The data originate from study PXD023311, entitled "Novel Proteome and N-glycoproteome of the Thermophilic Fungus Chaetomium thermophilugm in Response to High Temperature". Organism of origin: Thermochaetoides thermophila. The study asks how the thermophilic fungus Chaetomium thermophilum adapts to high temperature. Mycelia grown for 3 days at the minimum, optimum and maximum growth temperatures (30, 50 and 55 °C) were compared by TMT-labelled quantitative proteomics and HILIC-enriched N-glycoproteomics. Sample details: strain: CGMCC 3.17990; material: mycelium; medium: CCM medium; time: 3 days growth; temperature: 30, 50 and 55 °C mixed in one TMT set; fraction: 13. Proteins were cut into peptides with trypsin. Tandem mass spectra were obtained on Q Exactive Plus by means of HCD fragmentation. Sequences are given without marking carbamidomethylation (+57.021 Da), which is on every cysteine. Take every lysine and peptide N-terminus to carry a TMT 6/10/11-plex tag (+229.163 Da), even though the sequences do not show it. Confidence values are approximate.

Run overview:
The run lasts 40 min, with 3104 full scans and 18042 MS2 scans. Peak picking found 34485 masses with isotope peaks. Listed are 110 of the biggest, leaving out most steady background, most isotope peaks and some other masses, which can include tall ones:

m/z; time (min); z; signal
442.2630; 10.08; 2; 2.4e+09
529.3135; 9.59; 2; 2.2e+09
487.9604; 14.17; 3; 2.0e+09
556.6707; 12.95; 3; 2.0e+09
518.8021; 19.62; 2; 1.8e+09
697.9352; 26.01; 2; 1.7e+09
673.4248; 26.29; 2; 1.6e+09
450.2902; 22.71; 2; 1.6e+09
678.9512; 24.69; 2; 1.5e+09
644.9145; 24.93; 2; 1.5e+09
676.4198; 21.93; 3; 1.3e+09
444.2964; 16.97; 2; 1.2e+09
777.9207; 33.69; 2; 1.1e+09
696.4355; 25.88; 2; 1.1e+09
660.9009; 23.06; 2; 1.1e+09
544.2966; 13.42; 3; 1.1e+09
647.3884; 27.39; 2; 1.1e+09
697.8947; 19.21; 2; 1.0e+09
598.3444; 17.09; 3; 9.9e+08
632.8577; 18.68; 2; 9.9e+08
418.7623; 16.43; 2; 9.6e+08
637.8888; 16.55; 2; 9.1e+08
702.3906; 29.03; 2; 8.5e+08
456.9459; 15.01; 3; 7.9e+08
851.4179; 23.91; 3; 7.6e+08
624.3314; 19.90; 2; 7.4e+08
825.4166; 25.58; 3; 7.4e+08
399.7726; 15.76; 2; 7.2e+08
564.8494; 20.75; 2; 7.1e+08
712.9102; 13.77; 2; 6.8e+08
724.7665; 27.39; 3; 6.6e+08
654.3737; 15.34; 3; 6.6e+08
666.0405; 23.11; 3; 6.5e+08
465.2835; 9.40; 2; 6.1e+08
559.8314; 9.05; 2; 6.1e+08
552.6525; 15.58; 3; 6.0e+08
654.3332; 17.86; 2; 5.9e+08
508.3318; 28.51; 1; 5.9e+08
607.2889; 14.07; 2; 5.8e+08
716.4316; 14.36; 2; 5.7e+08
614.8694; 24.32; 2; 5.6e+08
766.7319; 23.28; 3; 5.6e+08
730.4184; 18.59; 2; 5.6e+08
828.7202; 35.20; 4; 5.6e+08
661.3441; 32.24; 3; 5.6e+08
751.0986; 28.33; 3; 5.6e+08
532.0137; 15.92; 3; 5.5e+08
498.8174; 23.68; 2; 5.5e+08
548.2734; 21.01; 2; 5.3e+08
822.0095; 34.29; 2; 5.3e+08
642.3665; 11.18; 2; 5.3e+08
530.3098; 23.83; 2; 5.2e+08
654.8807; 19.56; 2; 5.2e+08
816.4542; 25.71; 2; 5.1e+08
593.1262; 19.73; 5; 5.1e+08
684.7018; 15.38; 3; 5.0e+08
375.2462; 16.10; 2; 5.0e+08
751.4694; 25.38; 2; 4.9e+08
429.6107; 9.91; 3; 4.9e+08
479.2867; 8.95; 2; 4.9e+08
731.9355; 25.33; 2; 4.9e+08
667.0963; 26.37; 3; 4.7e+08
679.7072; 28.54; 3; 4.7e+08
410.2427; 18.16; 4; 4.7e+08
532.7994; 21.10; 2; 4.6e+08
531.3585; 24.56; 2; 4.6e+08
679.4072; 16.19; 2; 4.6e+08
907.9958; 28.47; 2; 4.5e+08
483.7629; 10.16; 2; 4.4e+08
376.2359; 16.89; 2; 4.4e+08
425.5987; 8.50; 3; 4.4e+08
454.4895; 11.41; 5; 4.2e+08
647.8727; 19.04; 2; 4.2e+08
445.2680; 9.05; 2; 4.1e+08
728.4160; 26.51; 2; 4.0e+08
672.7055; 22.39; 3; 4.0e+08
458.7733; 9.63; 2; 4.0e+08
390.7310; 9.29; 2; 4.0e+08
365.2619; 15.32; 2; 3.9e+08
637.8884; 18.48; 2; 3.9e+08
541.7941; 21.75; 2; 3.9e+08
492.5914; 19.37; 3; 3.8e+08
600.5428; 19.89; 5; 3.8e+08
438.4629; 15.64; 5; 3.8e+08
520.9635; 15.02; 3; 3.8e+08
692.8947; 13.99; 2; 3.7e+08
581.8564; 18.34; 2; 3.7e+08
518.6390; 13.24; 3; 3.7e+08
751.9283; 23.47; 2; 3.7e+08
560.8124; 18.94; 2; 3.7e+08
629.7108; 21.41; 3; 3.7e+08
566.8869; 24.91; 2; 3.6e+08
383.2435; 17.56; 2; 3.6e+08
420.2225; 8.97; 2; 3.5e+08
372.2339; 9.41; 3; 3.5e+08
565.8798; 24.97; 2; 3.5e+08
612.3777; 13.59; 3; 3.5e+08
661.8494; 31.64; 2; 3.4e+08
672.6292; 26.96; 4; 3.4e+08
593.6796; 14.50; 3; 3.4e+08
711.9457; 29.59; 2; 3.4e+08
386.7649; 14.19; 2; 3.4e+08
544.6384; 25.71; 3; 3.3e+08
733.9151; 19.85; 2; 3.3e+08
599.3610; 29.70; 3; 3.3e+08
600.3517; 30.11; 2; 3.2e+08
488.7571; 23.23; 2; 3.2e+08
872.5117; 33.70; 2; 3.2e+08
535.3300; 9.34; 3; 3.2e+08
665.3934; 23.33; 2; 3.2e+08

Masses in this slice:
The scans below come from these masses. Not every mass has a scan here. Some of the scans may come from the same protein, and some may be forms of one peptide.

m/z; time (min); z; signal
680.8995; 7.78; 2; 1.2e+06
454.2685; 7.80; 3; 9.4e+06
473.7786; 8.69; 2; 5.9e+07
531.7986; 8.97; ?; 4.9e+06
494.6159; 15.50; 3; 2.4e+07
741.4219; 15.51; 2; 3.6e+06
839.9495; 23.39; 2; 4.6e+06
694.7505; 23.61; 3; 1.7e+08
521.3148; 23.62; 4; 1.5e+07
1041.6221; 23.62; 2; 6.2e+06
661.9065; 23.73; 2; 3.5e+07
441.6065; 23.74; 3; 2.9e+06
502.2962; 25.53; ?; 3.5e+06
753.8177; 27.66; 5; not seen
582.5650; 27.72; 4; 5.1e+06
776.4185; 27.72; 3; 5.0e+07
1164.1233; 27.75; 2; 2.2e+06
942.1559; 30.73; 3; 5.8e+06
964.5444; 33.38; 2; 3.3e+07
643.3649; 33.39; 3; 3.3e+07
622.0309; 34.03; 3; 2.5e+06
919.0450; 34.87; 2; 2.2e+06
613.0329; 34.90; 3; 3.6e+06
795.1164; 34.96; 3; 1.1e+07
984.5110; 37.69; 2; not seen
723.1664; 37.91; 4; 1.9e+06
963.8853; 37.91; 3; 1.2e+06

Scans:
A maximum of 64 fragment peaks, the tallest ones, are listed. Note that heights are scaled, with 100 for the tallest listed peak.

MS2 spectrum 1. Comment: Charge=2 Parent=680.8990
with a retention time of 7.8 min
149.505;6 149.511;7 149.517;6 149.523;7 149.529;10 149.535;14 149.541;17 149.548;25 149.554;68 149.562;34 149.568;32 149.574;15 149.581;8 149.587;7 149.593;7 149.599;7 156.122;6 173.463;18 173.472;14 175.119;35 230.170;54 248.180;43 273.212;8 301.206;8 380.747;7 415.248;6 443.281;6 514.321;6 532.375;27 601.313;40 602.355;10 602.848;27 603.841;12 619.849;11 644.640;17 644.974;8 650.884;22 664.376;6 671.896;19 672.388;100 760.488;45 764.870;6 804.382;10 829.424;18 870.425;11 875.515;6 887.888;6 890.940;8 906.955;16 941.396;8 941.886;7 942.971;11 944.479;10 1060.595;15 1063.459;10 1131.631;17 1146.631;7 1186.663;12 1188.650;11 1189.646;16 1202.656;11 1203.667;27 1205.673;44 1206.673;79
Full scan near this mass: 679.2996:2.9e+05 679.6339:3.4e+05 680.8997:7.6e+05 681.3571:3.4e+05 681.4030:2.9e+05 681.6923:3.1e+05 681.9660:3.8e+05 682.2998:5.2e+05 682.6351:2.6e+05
What each peak is: 175.119 y1+ +R; 532.375 y2+ +K; 760.488 y4+ +VE; 380.747 y4++; 875.515 y5+ +D; 1060.595 y7+ +NA; 301.206 b1+ +A; 415.248 b2+ +N; 601.313 b4+ +AD; 829.424 b6+ +VE; 273.212 a1+; 671.896 precursor-H2O++; 672.388 precursor-NH3++; 230.170 tag ion
Best hit: ANADVEKR [0.99]

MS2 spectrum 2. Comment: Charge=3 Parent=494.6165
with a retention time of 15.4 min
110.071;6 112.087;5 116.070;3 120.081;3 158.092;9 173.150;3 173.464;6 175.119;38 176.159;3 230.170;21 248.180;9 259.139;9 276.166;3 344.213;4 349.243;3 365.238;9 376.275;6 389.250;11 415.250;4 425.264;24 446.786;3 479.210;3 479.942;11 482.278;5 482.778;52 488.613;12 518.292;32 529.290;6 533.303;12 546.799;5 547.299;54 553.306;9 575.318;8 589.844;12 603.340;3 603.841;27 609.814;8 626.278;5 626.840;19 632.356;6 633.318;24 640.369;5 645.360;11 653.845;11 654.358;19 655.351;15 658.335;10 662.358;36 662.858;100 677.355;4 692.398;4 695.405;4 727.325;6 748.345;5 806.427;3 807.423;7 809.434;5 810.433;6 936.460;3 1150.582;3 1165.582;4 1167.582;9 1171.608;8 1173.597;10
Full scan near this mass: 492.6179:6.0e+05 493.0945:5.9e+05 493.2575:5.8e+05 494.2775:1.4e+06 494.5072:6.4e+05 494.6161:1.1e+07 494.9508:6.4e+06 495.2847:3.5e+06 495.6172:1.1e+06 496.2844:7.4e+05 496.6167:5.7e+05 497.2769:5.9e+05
What each peak is: 175.119 y1+ +R; 276.166 y2+ +T; 389.250 y3+ +L; 518.292 y4+ +E; 633.318 y5+ +D; 748.345 y6+ +D; 553.306 y7++ +K; 425.264 b3++ +FKD; 482.778 b4++ +D; 547.299 b5++ +E; 603.841 b6++ +L; 654.358 b7++ +T; 158.092 y1-NH3+; 259.139 y2-NH3+; 645.360 b7-H2O++; 349.243 a1+; 488.613 precursor-H2O+++; 112.087 imm R-NH3; 120.081 imm F; 230.170 tag ion
Best hit: FKDDELTR [0.99]

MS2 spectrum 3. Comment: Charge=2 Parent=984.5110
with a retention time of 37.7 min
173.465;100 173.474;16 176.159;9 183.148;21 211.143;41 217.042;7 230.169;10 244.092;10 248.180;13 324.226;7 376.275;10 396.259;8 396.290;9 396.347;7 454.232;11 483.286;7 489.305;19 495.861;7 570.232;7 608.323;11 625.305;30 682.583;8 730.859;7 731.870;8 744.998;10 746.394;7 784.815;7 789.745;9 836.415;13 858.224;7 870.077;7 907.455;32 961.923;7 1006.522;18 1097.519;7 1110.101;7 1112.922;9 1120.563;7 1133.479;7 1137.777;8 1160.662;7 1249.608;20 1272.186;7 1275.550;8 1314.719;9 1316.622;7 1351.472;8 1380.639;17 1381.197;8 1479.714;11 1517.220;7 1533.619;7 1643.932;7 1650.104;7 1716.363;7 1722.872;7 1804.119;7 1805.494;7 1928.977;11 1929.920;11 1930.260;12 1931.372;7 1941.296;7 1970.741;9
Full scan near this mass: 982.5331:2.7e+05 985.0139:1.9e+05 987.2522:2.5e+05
What each peak is: no assignments
Best hit: no peptide assigned

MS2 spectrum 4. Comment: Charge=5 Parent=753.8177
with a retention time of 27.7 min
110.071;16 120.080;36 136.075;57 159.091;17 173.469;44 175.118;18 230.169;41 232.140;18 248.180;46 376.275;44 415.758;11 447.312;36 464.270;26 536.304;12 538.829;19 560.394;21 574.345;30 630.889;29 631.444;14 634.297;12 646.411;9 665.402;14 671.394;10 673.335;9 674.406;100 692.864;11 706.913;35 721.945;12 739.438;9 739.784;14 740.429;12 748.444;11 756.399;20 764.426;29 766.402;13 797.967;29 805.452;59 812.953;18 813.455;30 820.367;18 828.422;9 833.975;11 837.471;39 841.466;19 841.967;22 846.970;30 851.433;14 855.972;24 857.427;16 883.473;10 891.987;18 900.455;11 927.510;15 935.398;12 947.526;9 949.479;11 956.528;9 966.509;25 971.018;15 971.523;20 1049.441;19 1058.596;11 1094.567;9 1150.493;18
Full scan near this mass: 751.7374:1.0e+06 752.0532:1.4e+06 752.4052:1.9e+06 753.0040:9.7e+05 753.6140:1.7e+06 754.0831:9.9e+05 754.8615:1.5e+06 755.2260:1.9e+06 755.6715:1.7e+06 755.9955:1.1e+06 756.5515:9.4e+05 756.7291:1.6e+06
What each peak is: 175.118 y1+ +R; 1058.596 y6+; 671.394 y9++ +AVI; 706.913 y10++ +A; 764.426 y11++ +N[Deamidated]; 812.953 y12++ +P; 841.466 y13++ +G; 891.987 y14++ +T; 927.510 y15++ +A; 971.018 y16++ +S; 415.758 b3++ +QKD; 538.829 b5++ +FV; 574.345 b6++ +A; 630.889 b7++ +L; 674.406 b8++ +S; 805.452 b10++ +FD; 855.972 b11++ +T; 883.473 y14-NH3++; 665.402 b8-H2O++; 846.970 b11-H2O++; 947.526 b13-NH3++; 110.071 imm H; 120.080 imm F; 136.075 imm Y; 230.169 tag ion; 813.455 y12++ iso1; 841.967 y13++ iso1; 971.523 y16++ iso1
Best hit: QKDFVALSFDTISATGPN[Deamidated]AAVIHYKPER as its M+1 isotope [0.90]

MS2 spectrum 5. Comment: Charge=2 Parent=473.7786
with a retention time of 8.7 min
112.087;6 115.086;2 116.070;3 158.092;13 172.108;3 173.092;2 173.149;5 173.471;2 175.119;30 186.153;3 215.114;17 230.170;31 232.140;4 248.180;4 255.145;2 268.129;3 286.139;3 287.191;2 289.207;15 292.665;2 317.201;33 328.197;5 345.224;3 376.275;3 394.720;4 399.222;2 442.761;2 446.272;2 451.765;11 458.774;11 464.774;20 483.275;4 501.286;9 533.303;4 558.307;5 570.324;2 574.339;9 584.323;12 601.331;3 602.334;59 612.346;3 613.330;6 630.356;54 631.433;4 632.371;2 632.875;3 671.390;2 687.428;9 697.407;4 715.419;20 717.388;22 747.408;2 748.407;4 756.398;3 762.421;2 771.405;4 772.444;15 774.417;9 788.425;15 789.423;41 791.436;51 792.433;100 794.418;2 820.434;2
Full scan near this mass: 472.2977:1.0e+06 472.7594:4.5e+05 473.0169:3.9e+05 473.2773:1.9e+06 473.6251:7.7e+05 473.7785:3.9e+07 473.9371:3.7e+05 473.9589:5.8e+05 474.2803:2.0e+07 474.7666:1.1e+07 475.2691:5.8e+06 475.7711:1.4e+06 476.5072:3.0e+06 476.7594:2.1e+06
What each peak is: 175.119 y1+ +R; 232.140 y2+ +G; 345.224 y3+ +I; 446.272 y4+ +T; 533.303 y5+ +S; 630.356 y6+ +P; 317.201 b1+ +S; 501.286 b3+ +PS; 602.334 b4+ +T; 715.419 b5+ +I; 772.444 b6+ +G; 158.092 y1-NH3+; 215.114 y2-NH3+; 328.197 y3-NH3+; 612.346 y6-H2O+; 613.330 y6-NH3+; 483.275 b3-H2O+; 584.323 b4-H2O+; 697.407 b5-H2O+; 289.207 a1+; 574.339 a4+; 464.774 precursor-H2O++; 268.129 int. PST-H2O; 286.139 int. PST; 399.222 int. PSTI; 112.087 imm R-NH3; 230.170 tag ion
Best hit: SPSTIGR [0.99]

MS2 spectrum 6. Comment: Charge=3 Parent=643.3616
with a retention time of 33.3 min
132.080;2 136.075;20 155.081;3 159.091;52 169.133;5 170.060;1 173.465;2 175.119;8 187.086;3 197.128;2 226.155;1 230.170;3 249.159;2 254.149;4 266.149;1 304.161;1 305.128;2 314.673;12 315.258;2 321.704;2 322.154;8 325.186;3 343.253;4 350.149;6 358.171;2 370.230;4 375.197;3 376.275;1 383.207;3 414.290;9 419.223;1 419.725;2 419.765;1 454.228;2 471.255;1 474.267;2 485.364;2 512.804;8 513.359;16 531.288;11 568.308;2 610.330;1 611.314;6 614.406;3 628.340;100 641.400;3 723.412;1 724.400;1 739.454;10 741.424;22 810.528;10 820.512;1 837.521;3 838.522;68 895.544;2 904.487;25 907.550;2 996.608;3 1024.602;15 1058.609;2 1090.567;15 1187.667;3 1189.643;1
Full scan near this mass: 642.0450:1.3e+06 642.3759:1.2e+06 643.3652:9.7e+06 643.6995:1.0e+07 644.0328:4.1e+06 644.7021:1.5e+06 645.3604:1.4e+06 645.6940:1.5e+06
What each peak is: 175.119 y1+ +R; 304.161 y2+ +E; 375.197 y3+ +A; 474.267 y4+ +V; 531.288 y5+ +G; 266.149 y5++; 628.340 y6+ +P; 314.673 y6++; 741.424 y7+ +L; 904.487 y8+ +Y; 1090.567 y9+ +W; 1189.643 y10+ +V; 343.253 b1+ +I; 414.290 b2+ +A; 513.359 b3+ +V; 739.454 b5+ +EP; 838.522 b6+ +V; 1024.602 b7+ +W; 1187.667 b8+ +Y; 358.171 y3-NH3+; 610.330 y6-H2O+; 611.314 y6-NH3+; 723.412 y7-H2O+; 724.400 y7-NH3+; 820.512 b6-H2O+; 315.258 a1+; 485.364 a3+; 810.528 a6+; 996.608 a7+; 155.081 int. PG; 169.133 int. PV-CO; 197.128 int. PV; 254.149 int. PGV; 322.154 int. WY-CO; 325.186 int. PGVA; 350.149 int. WY; 383.207 int. PVW; 454.228 int. PGVAE; 136.075 imm Y; 159.091 imm W; 230.170 tag ion
Best hit: IAVEPVWYLPGVAER [0.90]

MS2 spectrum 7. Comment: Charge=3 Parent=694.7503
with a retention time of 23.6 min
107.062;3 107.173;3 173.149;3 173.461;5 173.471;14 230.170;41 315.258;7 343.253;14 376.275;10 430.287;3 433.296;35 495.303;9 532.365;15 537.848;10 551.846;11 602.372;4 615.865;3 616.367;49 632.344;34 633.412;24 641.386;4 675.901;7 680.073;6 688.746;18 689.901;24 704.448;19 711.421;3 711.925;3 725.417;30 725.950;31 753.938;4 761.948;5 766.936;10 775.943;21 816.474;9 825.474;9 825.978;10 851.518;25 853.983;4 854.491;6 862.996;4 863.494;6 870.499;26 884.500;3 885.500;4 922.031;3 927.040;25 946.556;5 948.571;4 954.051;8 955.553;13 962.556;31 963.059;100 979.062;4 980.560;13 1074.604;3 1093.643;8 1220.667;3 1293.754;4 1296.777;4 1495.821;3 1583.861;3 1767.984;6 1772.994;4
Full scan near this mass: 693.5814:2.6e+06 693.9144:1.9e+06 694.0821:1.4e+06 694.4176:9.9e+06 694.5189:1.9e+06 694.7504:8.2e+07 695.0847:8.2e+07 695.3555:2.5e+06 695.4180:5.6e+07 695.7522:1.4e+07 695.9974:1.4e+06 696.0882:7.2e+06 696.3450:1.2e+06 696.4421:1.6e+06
What each peak is: 376.275 y1+ +K; 433.296 y2+ +G; 532.365 y3+ +V; 633.412 y4+ +T; 704.448 y5+ +A; 851.518 y6+ +F; 980.560 y7+ +E; 1093.643 y8+ +I; 725.950 y9++ +K; 870.499 y12++ +SSD; 343.253 b1+ +L; 430.287 b2+ +S; 632.344 b4+ +SD; 495.303 b5++ +K; 551.846 b6++ +I; 616.367 b7++ +E; 689.901 b8++ +F; 725.417 b9++ +A; 775.943 b10++ +T; 825.474 b11++ +V; 853.983 b12++ +G; 962.556 y7-H2O+; 766.936 b10-H2O++; 816.474 b11-H2O++; 315.258 a1+; 688.746 precursor-H2O+++; 230.170 tag ion; 825.978 b11++ iso1; 854.491 b12++ iso1
Best hit: LSSDKIEFATVGK [0.99]

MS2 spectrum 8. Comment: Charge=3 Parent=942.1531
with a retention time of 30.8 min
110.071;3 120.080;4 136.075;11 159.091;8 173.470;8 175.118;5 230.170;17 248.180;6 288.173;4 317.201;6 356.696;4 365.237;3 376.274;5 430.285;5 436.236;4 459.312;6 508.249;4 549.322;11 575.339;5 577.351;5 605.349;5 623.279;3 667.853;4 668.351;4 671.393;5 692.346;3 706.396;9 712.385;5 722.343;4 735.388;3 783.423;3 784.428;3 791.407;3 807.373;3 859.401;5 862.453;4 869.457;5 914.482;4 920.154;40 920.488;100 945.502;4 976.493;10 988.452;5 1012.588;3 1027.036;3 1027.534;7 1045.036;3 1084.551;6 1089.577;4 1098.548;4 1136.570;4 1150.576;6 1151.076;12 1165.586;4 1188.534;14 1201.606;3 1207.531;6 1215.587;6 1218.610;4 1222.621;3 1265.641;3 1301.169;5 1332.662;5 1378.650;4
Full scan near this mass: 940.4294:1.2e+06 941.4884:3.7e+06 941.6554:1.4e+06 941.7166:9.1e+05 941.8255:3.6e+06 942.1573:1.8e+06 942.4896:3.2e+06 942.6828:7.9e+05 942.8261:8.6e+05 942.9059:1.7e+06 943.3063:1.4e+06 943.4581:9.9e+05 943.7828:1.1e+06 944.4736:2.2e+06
What each peak is: 376.274 y1+ +K; 735.388 y4+ +PDM[Oxidation]; 317.201 b1+ +S; 430.285 b2+ +L; 577.351 b3+ +F; 706.396 b4+ +E; 869.457 b5+ +Y; 1027.534 b7+ +TG; 1084.551 b8+ +G; 1215.587 b9+ +M; 1378.650 b10+ +Y; 1150.576 b18++; 459.312 y2-CH4SO+; 671.393 y4-CH4SO+; 920.154 precursor-CH4SO+++; 120.080 imm F; 136.075 imm Y; 230.170 tag ion; 920.488 precursor-CH4SO+++ iso1; 1151.076 b18++ iso1
Best hit: SLFEYTGGMYPELITRPDM[Oxidation]K as its M+2 isotope [0.99]

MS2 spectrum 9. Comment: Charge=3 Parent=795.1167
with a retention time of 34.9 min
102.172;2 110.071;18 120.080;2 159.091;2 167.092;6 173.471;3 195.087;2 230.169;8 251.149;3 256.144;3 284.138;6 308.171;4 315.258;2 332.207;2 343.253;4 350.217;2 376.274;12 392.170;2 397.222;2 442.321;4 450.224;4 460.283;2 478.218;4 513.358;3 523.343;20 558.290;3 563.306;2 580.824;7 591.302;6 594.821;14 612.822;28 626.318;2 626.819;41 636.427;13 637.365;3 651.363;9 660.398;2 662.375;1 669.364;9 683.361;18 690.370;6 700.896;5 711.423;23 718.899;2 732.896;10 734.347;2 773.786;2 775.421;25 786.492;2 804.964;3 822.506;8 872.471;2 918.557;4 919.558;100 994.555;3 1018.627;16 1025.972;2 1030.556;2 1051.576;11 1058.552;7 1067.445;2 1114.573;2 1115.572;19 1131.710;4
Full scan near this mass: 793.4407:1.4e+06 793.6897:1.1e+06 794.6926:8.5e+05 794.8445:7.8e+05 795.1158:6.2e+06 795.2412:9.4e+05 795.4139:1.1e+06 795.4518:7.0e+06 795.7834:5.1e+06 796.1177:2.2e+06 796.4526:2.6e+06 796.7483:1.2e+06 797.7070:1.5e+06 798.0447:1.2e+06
What each peak is: 376.274 y1+ +K; 523.343 y2+ +F; 636.427 y3+ +I; 822.506 y4+ +W; 919.558 y5+ +P; 460.283 y5++; 1018.627 y6+ +V; 1131.710 y7+ +L; 804.964 y11++; 343.253 b1+ +I; 442.321 b2+ +V; 513.358 b3+ +A; 660.398 b4+ +M[Oxidation]; 775.421 b5+ +D; 872.471 b6+ +P; 1058.552 b7+ +W; 1115.572 b8+ +G; 626.819 b9++ +H; 683.361 b10++ +L; 732.896 b11++ +V; 711.423 b5-CH4SO+; 994.555 b7-CH4SO+; 1051.576 b8-CH4SO+; 315.258 a1+; 1030.556 a7+; 773.786 precursor-CH4SO+++; 167.092 int. GH-CO; 195.087 int. GH; 251.149 int. HL; 256.144 int. PW-CO; 284.138 int. PW; 308.171 int. GHL; 350.217 int. HLV; 397.222 int. PWI; 478.218 int. PWGH; 591.302 int. PWGHL; 690.370 int. PWGHLV; 110.071 imm H; 120.080 imm F; 159.091 imm W; 230.169 tag ion
Best hit: IVAM[Oxidation]DPWGHLVPWIFK [0.99]

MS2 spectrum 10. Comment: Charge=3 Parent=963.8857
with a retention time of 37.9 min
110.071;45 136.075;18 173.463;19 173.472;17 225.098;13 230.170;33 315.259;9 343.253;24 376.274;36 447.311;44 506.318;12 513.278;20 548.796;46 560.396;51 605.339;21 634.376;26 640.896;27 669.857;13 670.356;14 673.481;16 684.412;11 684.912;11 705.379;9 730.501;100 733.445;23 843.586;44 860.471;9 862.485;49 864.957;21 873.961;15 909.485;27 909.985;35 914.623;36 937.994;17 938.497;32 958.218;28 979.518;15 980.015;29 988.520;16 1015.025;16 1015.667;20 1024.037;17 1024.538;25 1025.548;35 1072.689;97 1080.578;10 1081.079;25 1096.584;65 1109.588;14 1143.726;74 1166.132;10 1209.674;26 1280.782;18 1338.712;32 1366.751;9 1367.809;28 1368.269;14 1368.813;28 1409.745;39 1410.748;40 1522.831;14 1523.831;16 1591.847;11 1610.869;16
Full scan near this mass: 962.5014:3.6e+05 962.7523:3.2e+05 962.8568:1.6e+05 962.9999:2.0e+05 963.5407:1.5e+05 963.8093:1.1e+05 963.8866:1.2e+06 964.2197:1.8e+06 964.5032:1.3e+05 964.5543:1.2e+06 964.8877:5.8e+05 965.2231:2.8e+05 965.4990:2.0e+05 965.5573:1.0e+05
What each peak is: 376.274 y1+ +K; 447.311 y2+ +A; 560.396 y3+ +L; 673.481 y4+ +I; 730.501 y5+ +G; 843.586 y6+ +I; 914.623 y7+ +A; 1015.667 y8+ +T; 1072.689 y9+ +G; 1143.726 y10+ +A; 1280.782 y11+ +H; 640.896 y11++; 1367.809 y12+ +S; 684.412 y12++; 343.253 b1+ +L; 506.318 b2+ +Y; 634.376 b3+ +Q; 733.445 b4+ +V; 862.485 b5+ +E; 1025.548 b6+ +Y; 1096.584 b7+ +A; 1209.674 b8+ +L; 1338.712 b9+ +E; 1409.745 b10+ +A; 1522.831 b11+ +I; 873.961 b13++ +SH; 909.485 b14++ +A; 937.994 b15++ +G; 988.520 b16++ +T; 1024.037 b17++ +A; 1080.578 b18++ +I; 1591.847 b12-H2O+; 864.957 b13-H2O++; 979.518 b16-H2O++; 1015.025 b17-H2O++; 315.259 a1+; 958.218 precursor-NH3+++; 225.098 int. SH; 110.071 imm H; 136.075 imm Y; 230.170 tag ion; 684.912 y12++ iso1; 909.985 b14++ iso1; 938.497 b15++ iso1; 980.015 b16-H2O++ iso1; 1024.538 b17++ iso1; 1081.079 b18++ iso1; 1368.813 y12+ iso1; 1410.748 b10+ iso1; 1523.831 b11+ iso1
Best hit: LYQVEYALEAISHAGTAIGILAK [0.99]

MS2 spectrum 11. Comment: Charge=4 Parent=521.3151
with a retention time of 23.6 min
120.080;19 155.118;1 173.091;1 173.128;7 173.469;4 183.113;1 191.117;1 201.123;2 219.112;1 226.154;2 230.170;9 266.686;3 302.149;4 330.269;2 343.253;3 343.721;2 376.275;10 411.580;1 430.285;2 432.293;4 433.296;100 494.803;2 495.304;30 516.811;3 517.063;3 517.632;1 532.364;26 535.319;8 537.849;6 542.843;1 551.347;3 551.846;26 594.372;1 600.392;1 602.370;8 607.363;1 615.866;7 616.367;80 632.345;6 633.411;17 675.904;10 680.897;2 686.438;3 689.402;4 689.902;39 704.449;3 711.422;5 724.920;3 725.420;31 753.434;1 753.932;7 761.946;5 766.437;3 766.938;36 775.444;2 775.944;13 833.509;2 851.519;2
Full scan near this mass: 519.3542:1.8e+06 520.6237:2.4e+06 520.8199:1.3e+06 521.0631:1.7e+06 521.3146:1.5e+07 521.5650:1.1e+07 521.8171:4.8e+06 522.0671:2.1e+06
Same neutral mass as scan 7, in a different charge state and at about the same time. Recurring here: scan 7's b9++, b10++, y1+, y2+, y3+, y4+, y5+ and y6+.
What each peak is: 376.275 y1+ +K; 433.296 y2+ +G; 532.364 y3+ +V; 266.686 y3++; 633.411 y4+ +T; 704.449 y5+ +A; 851.519 y6+ +F; 343.253 b1+ +L; 430.285 b2+ +S; 632.345 b4+ +SD; 495.304 b5++ +K; 551.846 b6++ +I; 616.367 b7++ +E; 689.902 b8++ +F; 725.420 b9++ +A; 775.944 b10++ +T; 686.438 y5-H2O+; 343.721 y5-H2O++; 833.509 y6-H2O+; 542.843 b6-H2O++; 607.363 b7-H2O++; 680.897 b8-H2O++; 766.938 b10-H2O++; 516.811 precursor-H2O++++; 517.063 precursor-NH3++++; 173.091 int. AT; 173.128 int. TV-CO; 183.113 int. TV-H2O; 191.117 int. FA-CO; 201.123 int. TV; 219.112 int. FA; 600.392 int. KIE; 120.080 imm F; 230.170 tag ion
Best hit: LSSDKIEFATVGK [0.99]

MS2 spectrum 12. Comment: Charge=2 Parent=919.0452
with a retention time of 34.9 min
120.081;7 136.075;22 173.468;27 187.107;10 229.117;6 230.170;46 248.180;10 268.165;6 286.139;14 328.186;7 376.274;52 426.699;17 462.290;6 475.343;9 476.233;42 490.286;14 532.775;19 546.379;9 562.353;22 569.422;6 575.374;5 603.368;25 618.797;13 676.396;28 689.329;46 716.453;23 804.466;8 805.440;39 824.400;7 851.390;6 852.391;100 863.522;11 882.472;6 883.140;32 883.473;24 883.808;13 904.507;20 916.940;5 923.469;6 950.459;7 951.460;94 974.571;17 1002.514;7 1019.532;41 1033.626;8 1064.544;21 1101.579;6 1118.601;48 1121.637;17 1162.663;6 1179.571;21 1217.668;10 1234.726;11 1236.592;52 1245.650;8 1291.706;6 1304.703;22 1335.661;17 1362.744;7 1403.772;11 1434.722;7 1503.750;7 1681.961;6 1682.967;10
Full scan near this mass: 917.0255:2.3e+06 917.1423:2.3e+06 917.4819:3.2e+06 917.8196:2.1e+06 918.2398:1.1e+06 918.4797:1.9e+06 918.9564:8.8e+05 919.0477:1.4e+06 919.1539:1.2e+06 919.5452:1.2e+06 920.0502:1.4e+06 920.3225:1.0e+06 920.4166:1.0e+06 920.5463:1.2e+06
What each peak is: 376.274 y1+ +K; 475.343 y2+ +V; 546.379 y3+ +A; 804.466 y5+ +EE; 974.571 y7+ +GI; 1121.637 y8+ +F; 1234.726 y9+ +I; 490.286 b2+ +PY; 603.368 b3+ +L; 716.453 b4+ +I; 863.522 b5+ +F; 1033.626 b7+ +GI; 1162.663 b8+ +E; 1291.706 b9+ +E; 1362.744 b10+ +A; 462.290 a2+; 575.374 a3+; 120.081 imm F; 136.075 imm Y; 230.170 tag ion
Best hit: PYLIFGIEEAVK [0.99]

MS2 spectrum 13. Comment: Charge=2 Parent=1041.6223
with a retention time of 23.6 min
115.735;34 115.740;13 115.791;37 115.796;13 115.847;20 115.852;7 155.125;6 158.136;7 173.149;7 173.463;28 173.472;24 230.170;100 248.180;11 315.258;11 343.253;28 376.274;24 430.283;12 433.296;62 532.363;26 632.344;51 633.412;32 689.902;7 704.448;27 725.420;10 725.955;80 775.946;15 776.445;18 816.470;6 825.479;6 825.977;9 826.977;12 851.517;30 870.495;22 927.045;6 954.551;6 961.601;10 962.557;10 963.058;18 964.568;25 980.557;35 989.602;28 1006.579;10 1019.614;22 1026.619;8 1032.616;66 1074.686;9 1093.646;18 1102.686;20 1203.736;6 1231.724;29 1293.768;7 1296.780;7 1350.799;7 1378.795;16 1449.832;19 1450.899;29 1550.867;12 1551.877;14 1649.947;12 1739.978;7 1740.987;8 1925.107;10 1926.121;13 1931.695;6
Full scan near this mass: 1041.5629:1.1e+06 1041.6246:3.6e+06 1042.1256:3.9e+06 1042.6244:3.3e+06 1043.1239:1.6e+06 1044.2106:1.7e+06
The same neutral mass as scan 7, at another charge and at about the same time. Recurring here: scan 7's y3+, y4+, y5+, y6+, y7+, y8+, y9++ and y12++.
What each peak is: 376.274 y1+ +K; 433.296 y2+ +G; 532.363 y3+ +V; 633.412 y4+ +T; 704.448 y5+ +A; 851.517 y6+ +F; 980.557 y7+ +E; 1093.646 y8+ +I; 1450.899 y9+ +K; 725.955 y9++; 826.977 y11++ +SD; 1739.978 y12+ +S; 870.495 y12++; 343.253 b1+ +L; 430.283 b2+ +S; 632.344 b4+ +SD; 989.602 b5+ +K; 1102.686 b6+ +I; 1231.724 b7+ +E; 1378.795 b8+ +F; 689.902 b8++; 1449.832 b9+ +A; 725.420 b9++; 1550.867 b10+ +T; 775.946 b10++; 1649.947 b11+ +V; 825.479 b11++; 962.557 y7-H2O+; 816.470 b11-H2O++; 315.258 a1+; 961.601 a5+; 1074.686 a6+; 1203.736 a7+; 1350.799 a8+; 1032.616 precursor-H2O++; 230.170 tag ion; 776.445 b10++ iso1; 825.977 b11++ iso1; 1551.877 b10+ iso1; 1740.987 y12+ iso1
Best hit: LSSDKIEFATVGK [0.99]

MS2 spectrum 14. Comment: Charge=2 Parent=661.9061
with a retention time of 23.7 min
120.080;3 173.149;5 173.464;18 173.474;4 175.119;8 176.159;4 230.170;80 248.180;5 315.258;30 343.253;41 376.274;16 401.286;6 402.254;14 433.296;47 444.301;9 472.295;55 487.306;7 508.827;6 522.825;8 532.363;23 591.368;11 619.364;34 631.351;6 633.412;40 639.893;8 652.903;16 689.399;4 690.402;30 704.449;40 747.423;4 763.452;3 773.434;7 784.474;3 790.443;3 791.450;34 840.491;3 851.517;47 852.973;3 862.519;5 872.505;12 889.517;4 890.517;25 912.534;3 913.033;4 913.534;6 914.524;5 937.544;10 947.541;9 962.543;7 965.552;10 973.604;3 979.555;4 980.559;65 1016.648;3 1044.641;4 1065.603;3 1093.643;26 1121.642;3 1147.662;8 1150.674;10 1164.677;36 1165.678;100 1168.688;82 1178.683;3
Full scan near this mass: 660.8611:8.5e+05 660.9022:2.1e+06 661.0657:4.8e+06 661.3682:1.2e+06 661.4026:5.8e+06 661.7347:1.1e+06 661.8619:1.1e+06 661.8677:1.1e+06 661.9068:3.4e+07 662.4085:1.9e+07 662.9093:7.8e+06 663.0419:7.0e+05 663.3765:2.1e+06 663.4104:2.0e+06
Relative to scan 7, the neutral mass is about 759.43 Da lighter. The peaks in common include that scan's b1+, y1+, y2+, y3+, y4+, y5+, y6+ and y7+.
What each peak is: 376.274 y1+ +K; 433.296 y2+ +G; 532.363 y3+ +V; 633.412 y4+ +T; 704.449 y5+ +A; 851.517 y6+ +F; 980.559 y7+ +E; 343.253 b1+ +I; 472.295 b2+ +E; 619.364 b3+ +F; 690.402 b4+ +A; 791.450 b5+ +T; 890.517 b6+ +V; 947.541 b7+ +G; 962.543 y7-H2O+; 773.434 b5-H2O+; 872.505 b6-H2O+; 315.258 a1+; 444.301 a2+; 591.368 a3+; 763.452 a5+; 862.519 a6+; 652.903 precursor-H2O++; 120.080 imm F; 230.170 tag ion
Best hit: IEFATVGK [0.99]
Likely interfering peptide: KTDLGAPGPGIDLLR, charge 3, m/z 661.07; its peaks: 175.119 y1+; 401.286 y3+; 840.491 y8+; 937.544 y9+; 973.604 b5+; 1044.641 b6+; 1065.603 y11+; 1178.683 y12+

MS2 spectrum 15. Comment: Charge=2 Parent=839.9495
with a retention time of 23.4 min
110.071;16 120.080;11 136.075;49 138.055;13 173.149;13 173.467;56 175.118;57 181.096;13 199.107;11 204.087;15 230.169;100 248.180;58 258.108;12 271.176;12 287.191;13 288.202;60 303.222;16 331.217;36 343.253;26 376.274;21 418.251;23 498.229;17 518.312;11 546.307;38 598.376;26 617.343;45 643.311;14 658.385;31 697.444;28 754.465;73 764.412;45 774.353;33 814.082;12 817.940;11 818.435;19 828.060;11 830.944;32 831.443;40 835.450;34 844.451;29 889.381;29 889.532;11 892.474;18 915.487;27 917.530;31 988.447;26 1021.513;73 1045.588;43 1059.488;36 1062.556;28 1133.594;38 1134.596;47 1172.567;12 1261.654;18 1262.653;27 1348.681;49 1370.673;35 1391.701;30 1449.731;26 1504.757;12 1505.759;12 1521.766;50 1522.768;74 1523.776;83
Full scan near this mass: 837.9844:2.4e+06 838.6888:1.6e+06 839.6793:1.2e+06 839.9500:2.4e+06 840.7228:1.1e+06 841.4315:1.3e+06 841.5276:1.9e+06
What each peak is: 175.118 y1+ +R; 288.202 y2+ +L; 658.385 y5+ +IQE; 844.451 y7+ +GE; 915.487 y8+ +A; 1062.556 y9+ +F; 1133.594 y10+ +A; 1261.654 y11+ +Q; 1348.681 y12+ +S; 331.217 b1+ +T; 418.251 b2+ +S; 546.307 b3+ +Q; 617.343 b4+ +A; 764.412 b5+ +F; 835.450 b6+ +A; 892.474 b7+ +G; 1021.513 b8+ +E; 1134.596 b9+ +I; 1262.653 b10+ +Q; 1391.701 b11+ +E; 271.176 y2-NH3+; 303.222 a1+; 518.312 a3+; 830.944 precursor-H2O++; 831.443 precursor-NH3++; 258.108 int. QE; 120.080 imm F; 230.169 tag ion
Best hit: TSQAFAGEIQELR [0.99]

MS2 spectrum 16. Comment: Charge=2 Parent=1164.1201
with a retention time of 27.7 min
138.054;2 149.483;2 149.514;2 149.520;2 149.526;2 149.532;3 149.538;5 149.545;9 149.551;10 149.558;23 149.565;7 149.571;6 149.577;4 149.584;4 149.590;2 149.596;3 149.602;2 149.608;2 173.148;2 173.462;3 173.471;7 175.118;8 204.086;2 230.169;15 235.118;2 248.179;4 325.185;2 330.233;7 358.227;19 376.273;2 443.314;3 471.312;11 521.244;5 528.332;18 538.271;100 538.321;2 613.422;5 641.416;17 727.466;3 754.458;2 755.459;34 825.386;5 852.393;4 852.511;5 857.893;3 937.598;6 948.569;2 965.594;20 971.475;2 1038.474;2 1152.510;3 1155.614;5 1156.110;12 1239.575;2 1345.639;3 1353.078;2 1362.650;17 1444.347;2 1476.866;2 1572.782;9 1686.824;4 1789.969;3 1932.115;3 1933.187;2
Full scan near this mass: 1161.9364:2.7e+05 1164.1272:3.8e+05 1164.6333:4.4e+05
What each peak is: 175.118 y1+ +R; 538.271 y4+ +PHE; 852.393 y8+; 1038.474 y9+ +W; 1152.510 y10+ +N; 1362.650 y12+ +PL; 1572.782 y14+ +PI; 1686.824 y15+ +N; 358.227 b1+ +Q; 471.312 b2+ +I; 528.332 b3+ +G; 641.416 b4+ +I; 755.459 b5+ +N; 852.511 b6+ +P; 965.594 b7+ +I; 1789.969 b15+; 521.244 y4-NH3+; 948.569 b7-NH3+; 330.233 a1+; 443.314 a2+; 613.422 a4+; 727.466 a5+; 937.598 a7+; 1155.614 precursor-NH3++; 235.118 int. PH; 325.185 int. INP; 230.169 tag ion; 1156.110 precursor-NH3++ iso1
Best hit: QIGINPIPLNWGAADPHER [0.99]

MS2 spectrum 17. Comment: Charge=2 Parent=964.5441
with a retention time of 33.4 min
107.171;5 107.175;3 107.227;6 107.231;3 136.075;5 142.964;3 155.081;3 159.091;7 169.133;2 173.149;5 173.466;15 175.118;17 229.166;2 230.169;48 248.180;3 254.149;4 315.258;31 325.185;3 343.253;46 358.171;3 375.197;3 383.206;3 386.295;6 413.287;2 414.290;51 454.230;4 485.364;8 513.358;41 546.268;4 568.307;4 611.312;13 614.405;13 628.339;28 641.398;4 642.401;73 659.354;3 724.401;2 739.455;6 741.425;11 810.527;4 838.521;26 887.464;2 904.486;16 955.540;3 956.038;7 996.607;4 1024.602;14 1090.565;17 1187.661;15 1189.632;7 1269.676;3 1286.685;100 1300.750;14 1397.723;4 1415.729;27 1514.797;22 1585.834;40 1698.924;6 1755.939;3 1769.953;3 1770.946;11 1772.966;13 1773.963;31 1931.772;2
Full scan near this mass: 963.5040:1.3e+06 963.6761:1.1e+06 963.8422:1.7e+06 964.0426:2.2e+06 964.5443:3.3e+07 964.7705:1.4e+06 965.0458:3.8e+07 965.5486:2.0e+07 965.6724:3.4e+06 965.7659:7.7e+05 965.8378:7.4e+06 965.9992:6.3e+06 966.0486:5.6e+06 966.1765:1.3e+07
The same neutral mass as scan 6, in a different charge state and at about the same time. Recurring here: that scan's b8+, y1+, y3+, y6+, y7+, y8+, y9+ and y10+.
What each peak is: 175.118 y1+ +R; 375.197 y3+ +AE; 628.339 y6+ +PGV; 741.425 y7+ +L; 904.486 y8+ +Y; 1090.565 y9+ +W; 1189.632 y10+ +V; 1286.685 y11+ +P; 1415.729 y12+ +E; 1514.797 y13+ +V; 1585.834 y14+ +A; 343.253 b1+ +I; 414.290 b2+ +A; 513.358 b3+ +V; 642.401 b4+ +E; 739.455 b5+ +P; 838.521 b6+ +V; 1024.602 b7+ +W; 1187.661 b8+ +Y; 1300.750 b9+ +L; 358.171 y3-NH3+; 611.312 y6-NH3+; 724.401 y7-NH3+; 887.464 y8-NH3+; 1397.723 y12-H2O+; 315.258 a1+; 386.295 a2+; 485.364 a3+; 614.405 a4+; 810.527 a6+; 996.607 a7+; 955.540 precursor-H2O++; 956.038 precursor-NH3++; 155.081 int. PG; 254.149 int. PGV; 325.185 int. PGVA; 383.206 int. PVW; 454.230 int. PGVAE; 546.268 int. PVWY; 659.354 int. PVWYL; 136.075 imm Y; 159.091 imm W; 230.169 tag ion
Best hit: IAVEPVWYLPGVAER [0.99]

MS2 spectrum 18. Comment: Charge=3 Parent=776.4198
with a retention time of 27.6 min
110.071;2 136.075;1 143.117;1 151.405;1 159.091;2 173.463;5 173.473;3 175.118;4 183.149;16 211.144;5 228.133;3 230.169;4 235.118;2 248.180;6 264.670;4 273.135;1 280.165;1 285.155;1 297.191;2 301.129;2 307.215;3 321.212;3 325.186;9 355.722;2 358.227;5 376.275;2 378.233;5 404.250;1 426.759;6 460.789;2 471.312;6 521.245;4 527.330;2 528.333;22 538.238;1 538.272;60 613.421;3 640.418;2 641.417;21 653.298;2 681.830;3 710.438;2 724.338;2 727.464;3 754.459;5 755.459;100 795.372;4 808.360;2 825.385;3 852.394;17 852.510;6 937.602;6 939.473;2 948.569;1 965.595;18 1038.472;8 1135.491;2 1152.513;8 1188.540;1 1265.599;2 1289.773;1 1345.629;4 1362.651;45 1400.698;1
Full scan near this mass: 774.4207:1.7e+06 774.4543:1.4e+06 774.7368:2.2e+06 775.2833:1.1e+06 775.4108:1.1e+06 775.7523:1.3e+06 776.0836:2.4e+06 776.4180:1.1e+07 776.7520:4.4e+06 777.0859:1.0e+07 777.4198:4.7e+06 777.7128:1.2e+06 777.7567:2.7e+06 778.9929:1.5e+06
Same neutral mass as scan 16, in a different charge state and at about the same time. The peaks in common include scan 16's b6+, b7+, y1+, y4+, y8+, y9+, y10+ and y12+.
What each peak is: 175.118 y1+ +R; 538.272 y4+ +PHE; 653.298 y5+ +D; 724.338 y6+ +A; 795.372 y7+ +A; 852.394 y8+ +G; 1038.472 y9+ +W; 1152.513 y10+ +N; 1265.599 y11+ +L; 1362.651 y12+ +P; 681.830 y12++; 358.227 b1+ +Q; 471.312 b2+ +I; 528.333 b3+ +G; 641.417 b4+ +I; 755.459 b5+ +N; 852.510 b6+ +P; 965.595 b7+ +I; 1289.773 b10+ +PLN; 521.245 y4-NH3+; 1135.491 y10-NH3+; 1345.629 y12-NH3+; 948.569 b7-NH3+; 613.421 a4+; 727.464 a5+; 937.602 a7+; 183.149 int. PI-CO; 211.144 int. PI; 228.133 int. IN; 235.118 int. PH; 273.135 int. NW-CO; 285.155 int. GIN; 301.129 int. NW; 325.186 int. INP; 110.071 imm H; 159.091 imm W; 230.169 tag ion
Best hit: QIGINPIPLNWGAADPHER [0.99]

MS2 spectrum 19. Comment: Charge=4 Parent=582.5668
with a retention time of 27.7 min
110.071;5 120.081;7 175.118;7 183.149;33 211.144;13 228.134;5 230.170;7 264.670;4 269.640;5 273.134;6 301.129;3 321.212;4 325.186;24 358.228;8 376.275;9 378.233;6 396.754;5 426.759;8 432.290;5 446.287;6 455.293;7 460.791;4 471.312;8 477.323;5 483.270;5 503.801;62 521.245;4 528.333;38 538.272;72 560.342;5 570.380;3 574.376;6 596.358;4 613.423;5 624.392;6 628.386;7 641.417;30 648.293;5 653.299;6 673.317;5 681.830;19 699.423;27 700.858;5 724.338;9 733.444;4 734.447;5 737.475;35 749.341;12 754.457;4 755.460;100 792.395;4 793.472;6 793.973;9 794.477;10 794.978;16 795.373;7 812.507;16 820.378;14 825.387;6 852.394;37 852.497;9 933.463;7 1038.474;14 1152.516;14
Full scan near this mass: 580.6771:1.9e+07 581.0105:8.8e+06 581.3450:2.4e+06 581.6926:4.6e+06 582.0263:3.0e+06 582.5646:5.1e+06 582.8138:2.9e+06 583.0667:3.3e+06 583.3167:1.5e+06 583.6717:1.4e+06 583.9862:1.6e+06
The same neutral mass as scan 18, in a different charge state and at about the same time. The peaks in common include scan 18's y4+, y5+, y6+, y7+, y8+, y9+, y10+ and y12++.
What each peak is: 175.118 y1+ +R; 538.272 y4+ +PHE; 269.640 y4++; 653.299 y5+ +D; 724.338 y6+ +A; 795.373 y7+ +A; 852.394 y8+ +G; 1038.474 y9+ +W; 1152.516 y10+ +N; 681.830 y12++ +PL; 358.228 b1+ +Q; 471.312 b2+ +I; 528.333 b3+ +G; 641.417 b4+ +I; 755.460 b5+ +N; 521.245 y4-NH3+; 673.317 y12-NH3++; 624.392 b4-NH3+; 613.423 a4+; 183.149 int. PI-CO; 211.144 int. PI; 228.134 int. IN; 273.134 int. NW-CO; 301.129 int. NW; 325.186 int. INP; 110.071 imm H; 230.170 tag ion
Best hit: QIGINPIPLNWGAADPHER [0.99]
Likely interfering peptide: VVEAAILATSQEER, charge 3, m/z 582.32; its peaks: 628.386 b4+; 648.293 y5+; 699.423 b5+; 749.341 y6+; 812.507 b6+; 820.378 y7+; 933.463 y8+

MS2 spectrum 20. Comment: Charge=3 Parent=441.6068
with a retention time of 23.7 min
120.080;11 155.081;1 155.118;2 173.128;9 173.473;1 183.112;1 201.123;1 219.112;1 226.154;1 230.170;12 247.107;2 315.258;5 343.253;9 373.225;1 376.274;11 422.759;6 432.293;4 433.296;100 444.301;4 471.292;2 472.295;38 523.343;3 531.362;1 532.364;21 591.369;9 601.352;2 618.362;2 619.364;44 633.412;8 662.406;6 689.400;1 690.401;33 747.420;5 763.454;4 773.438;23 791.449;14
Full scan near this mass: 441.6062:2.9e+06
Same neutral mass as scan 14, in a different charge state and at about the same time. Shared peaks include that scan's b2+, b3+, b4+, b5+, y1+, y2+, y3+ and y4+.
What each peak is: 376.274 y1+ +K; 433.296 y2+ +G; 532.364 y3+ +V; 633.412 y4+ +T; 343.253 b1+ +I; 472.295 b2+ +E; 619.364 b3+ +F; 690.401 b4+ +A; 791.449 b5+ +T; 601.352 b3-H2O+; 773.438 b5-H2O+; 315.258 a1+; 444.301 a2+; 591.369 a3+; 662.406 a4+; 763.454 a5+; 173.128 int. TV-CO; 183.112 int. TV-H2O; 201.123 int. TV; 219.112 int. FA; 120.080 imm F; 230.170 tag ion
Best hit: IEFATVGK [0.99]

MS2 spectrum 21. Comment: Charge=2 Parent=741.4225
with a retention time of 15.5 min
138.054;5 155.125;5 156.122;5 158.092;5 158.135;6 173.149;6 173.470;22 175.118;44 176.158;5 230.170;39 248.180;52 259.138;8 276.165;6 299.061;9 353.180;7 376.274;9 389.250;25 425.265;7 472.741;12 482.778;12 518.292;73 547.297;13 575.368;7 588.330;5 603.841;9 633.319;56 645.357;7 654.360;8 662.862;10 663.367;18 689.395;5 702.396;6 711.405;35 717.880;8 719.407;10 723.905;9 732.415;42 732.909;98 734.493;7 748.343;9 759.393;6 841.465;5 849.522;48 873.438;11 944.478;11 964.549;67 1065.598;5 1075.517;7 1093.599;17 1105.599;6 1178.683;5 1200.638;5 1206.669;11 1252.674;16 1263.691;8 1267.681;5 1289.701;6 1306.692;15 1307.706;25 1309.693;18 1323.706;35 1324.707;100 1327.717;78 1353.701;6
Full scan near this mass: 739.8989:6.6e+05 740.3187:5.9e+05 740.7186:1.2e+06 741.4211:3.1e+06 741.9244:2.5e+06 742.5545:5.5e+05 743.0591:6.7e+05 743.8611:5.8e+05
Same neutral mass as scan 2, at another charge and at about the same time. Recurring here: scan 2's b6++, b7++, y1+, y2+, y3+, y4+, y5+ and y6+.
What each peak is: 175.118 y1+ +R; 276.165 y2+ +T; 389.250 y3+ +L; 518.292 y4+ +E; 633.319 y5+ +D; 748.343 y6+ +D; 1105.599 y7+ +K; 734.493 b2+ +FK; 849.522 b3+ +D; 964.549 b4+ +D; 482.778 b4++; 1093.599 b5+ +E; 547.297 b5++; 1206.669 b6+ +L; 603.841 b6++; 654.360 b7++ +T; 158.092 y1-NH3+; 259.138 y2-NH3+; 1289.701 b7-H2O+; 645.357 b7-H2O++; 1065.598 a5+; 1178.683 a6+; 732.415 precursor-H2O++; 732.909 precursor-NH3++; 230.170 tag ion
Best hit: FKDDELTR [0.99]

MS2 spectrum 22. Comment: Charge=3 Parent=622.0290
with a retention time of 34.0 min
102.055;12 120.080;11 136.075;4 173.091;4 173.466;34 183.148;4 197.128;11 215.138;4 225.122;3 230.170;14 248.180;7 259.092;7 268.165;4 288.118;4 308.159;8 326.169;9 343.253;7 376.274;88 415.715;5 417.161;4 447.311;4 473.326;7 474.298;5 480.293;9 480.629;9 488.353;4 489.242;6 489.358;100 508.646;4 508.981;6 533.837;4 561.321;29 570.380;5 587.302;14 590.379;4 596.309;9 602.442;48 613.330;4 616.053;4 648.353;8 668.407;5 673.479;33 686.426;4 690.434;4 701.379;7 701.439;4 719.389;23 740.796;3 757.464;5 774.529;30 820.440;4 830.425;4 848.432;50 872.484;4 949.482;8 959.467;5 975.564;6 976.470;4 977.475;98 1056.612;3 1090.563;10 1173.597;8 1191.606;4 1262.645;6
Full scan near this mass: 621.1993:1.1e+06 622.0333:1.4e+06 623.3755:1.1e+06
What each peak is: 376.274 y1+ +K; 489.358 y2+ +L; 602.442 y3+ +L; 673.479 y4+ +A; 774.529 y5+ +T; 343.253 b1+ +L; 561.321 b2+ +W[Dioxidation]; 648.353 b3+ +S; 719.389 b4+ +A; 848.432 b5+ +E; 977.475 b6+ +E; 1090.563 b7+ +I; 1191.606 b8+ +T; 1262.645 b9+ +A; 701.379 b4-H2O+; 830.425 b5-H2O+; 959.467 b6-H2O+; 1173.597 b8-H2O+; 820.440 a5+; 949.482 a6+; 173.091 int. TA; 197.128 int. IT-H2O; 215.138 int. IT; 259.092 int. EE; 288.118 int. SAE; 417.161 int. SAEE; 102.055 imm E; 230.170 tag ion
Best hit: LW[Dioxidation]SAEEITALLK [0.90]

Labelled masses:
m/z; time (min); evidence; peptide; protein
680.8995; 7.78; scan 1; ANADVEKR; Uncharacterized protein (G0S7T6)
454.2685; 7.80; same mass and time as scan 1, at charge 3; ANADVEKR; Uncharacterized protein (G0S7T6)
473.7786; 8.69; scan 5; SPSTIGR; Uncharacterized protein (G0S7T6)
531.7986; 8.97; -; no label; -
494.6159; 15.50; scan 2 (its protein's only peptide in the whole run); FKDDELTR; Probable Xaa-Pro aminopeptidase P (G0S4E0) (rests on one peptide)
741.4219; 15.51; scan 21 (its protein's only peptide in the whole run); FKDDELTR; Probable Xaa-Pro aminopeptidase P (G0S4E0) (rests on one peptide)
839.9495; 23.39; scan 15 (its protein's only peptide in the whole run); TSQAFAGEIQELR; Putative ATP-binding cassette protein (G0SGW3) (rests on one peptide)
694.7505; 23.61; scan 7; LSSDKIEFATVGK; Proteasome subunit alpha type (G0SEK9)
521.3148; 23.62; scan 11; LSSDKIEFATVGK; Proteasome subunit alpha type (G0SEK9)
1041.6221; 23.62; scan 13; LSSDKIEFATVGK; Proteasome subunit alpha type (G0SEK9)
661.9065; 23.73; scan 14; IEFATVGK; Proteasome subunit alpha type (G0SEK9)
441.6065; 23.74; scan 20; IEFATVGK; Proteasome subunit alpha type (G0SEK9)
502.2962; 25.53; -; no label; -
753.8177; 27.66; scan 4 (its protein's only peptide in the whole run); QKDFVALSFDTISATGPN[Deamidated]AAVIHYKPER as its M+1 isotope; Probable Xaa-Pro aminopeptidase P (G0S4E0) (rests on one peptide)
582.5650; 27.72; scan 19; QIGINPIPLNWGAADPHER; Uncharacterized protein (G0S7T6)
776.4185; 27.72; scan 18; QIGINPIPLNWGAADPHER; Uncharacterized protein (G0S7T6)
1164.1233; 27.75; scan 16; QIGINPIPLNWGAADPHER; Uncharacterized protein (G0S7T6)
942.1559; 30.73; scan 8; SLFEYTGGMYPELITRPDM[Oxidation]K as its M+2 isotope; Uncharacterized protein (G0S7T6)
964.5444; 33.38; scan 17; IAVEPVWYLPGVAER; Uncharacterized protein (G0S7T6)
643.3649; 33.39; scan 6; IAVEPVWYLPGVAER; Uncharacterized protein (G0S7T6)
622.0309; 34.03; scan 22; LW[Dioxidation]SAEEITALLK; Proteasome subunit alpha type (G0SEK9)
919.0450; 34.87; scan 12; PYLIFGIEEAVK; Uncharacterized protein (G0S7T6)
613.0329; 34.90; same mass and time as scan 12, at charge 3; PYLIFGIEEAVK; Uncharacterized protein (G0S7T6)
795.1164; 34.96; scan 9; IVAM[Oxidation]DPWGHLVPWIFK; Uncharacterized protein (G0S7T6)
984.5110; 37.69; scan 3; no label; -
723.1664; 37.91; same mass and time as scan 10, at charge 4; LYQVEYALEAISHAGTAIGILAK; Proteasome subunit alpha type (G0SEK9)
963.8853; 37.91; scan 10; LYQVEYALEAISHAGTAIGILAK; Proteasome subunit alpha type (G0SEK9)

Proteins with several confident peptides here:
- Scans 1, 5, 6, 8, 9, 12, 16, 17, 18 and 19: 7 peptides of Uncharacterized protein (CTHT_0028760, G0S7T6, Chaetomium thermophilum). These scans cover residues 54-61, 108-126, 134-140, 193-208, 262-276, 287-306 and 356-367 of its 500 residues.
- Scans 2, 4 and 21: 2 peptides of Probable Xaa-Pro aminopeptidase P (CTHT_0022480, G0S4E0, Chaetomium thermophilum). These scans cover residues 469-496 and 697-704 of its 714 residues.
- Scans 7, 10, 11, 13, 14, 20 and 22: 4 peptides of Proteasome subunit alpha type (CTHT_0064110, G0SEK9, Chaetomium thermophilum). These scans cover residues 18-40, 205-217 and 227-238 of its 251 residues.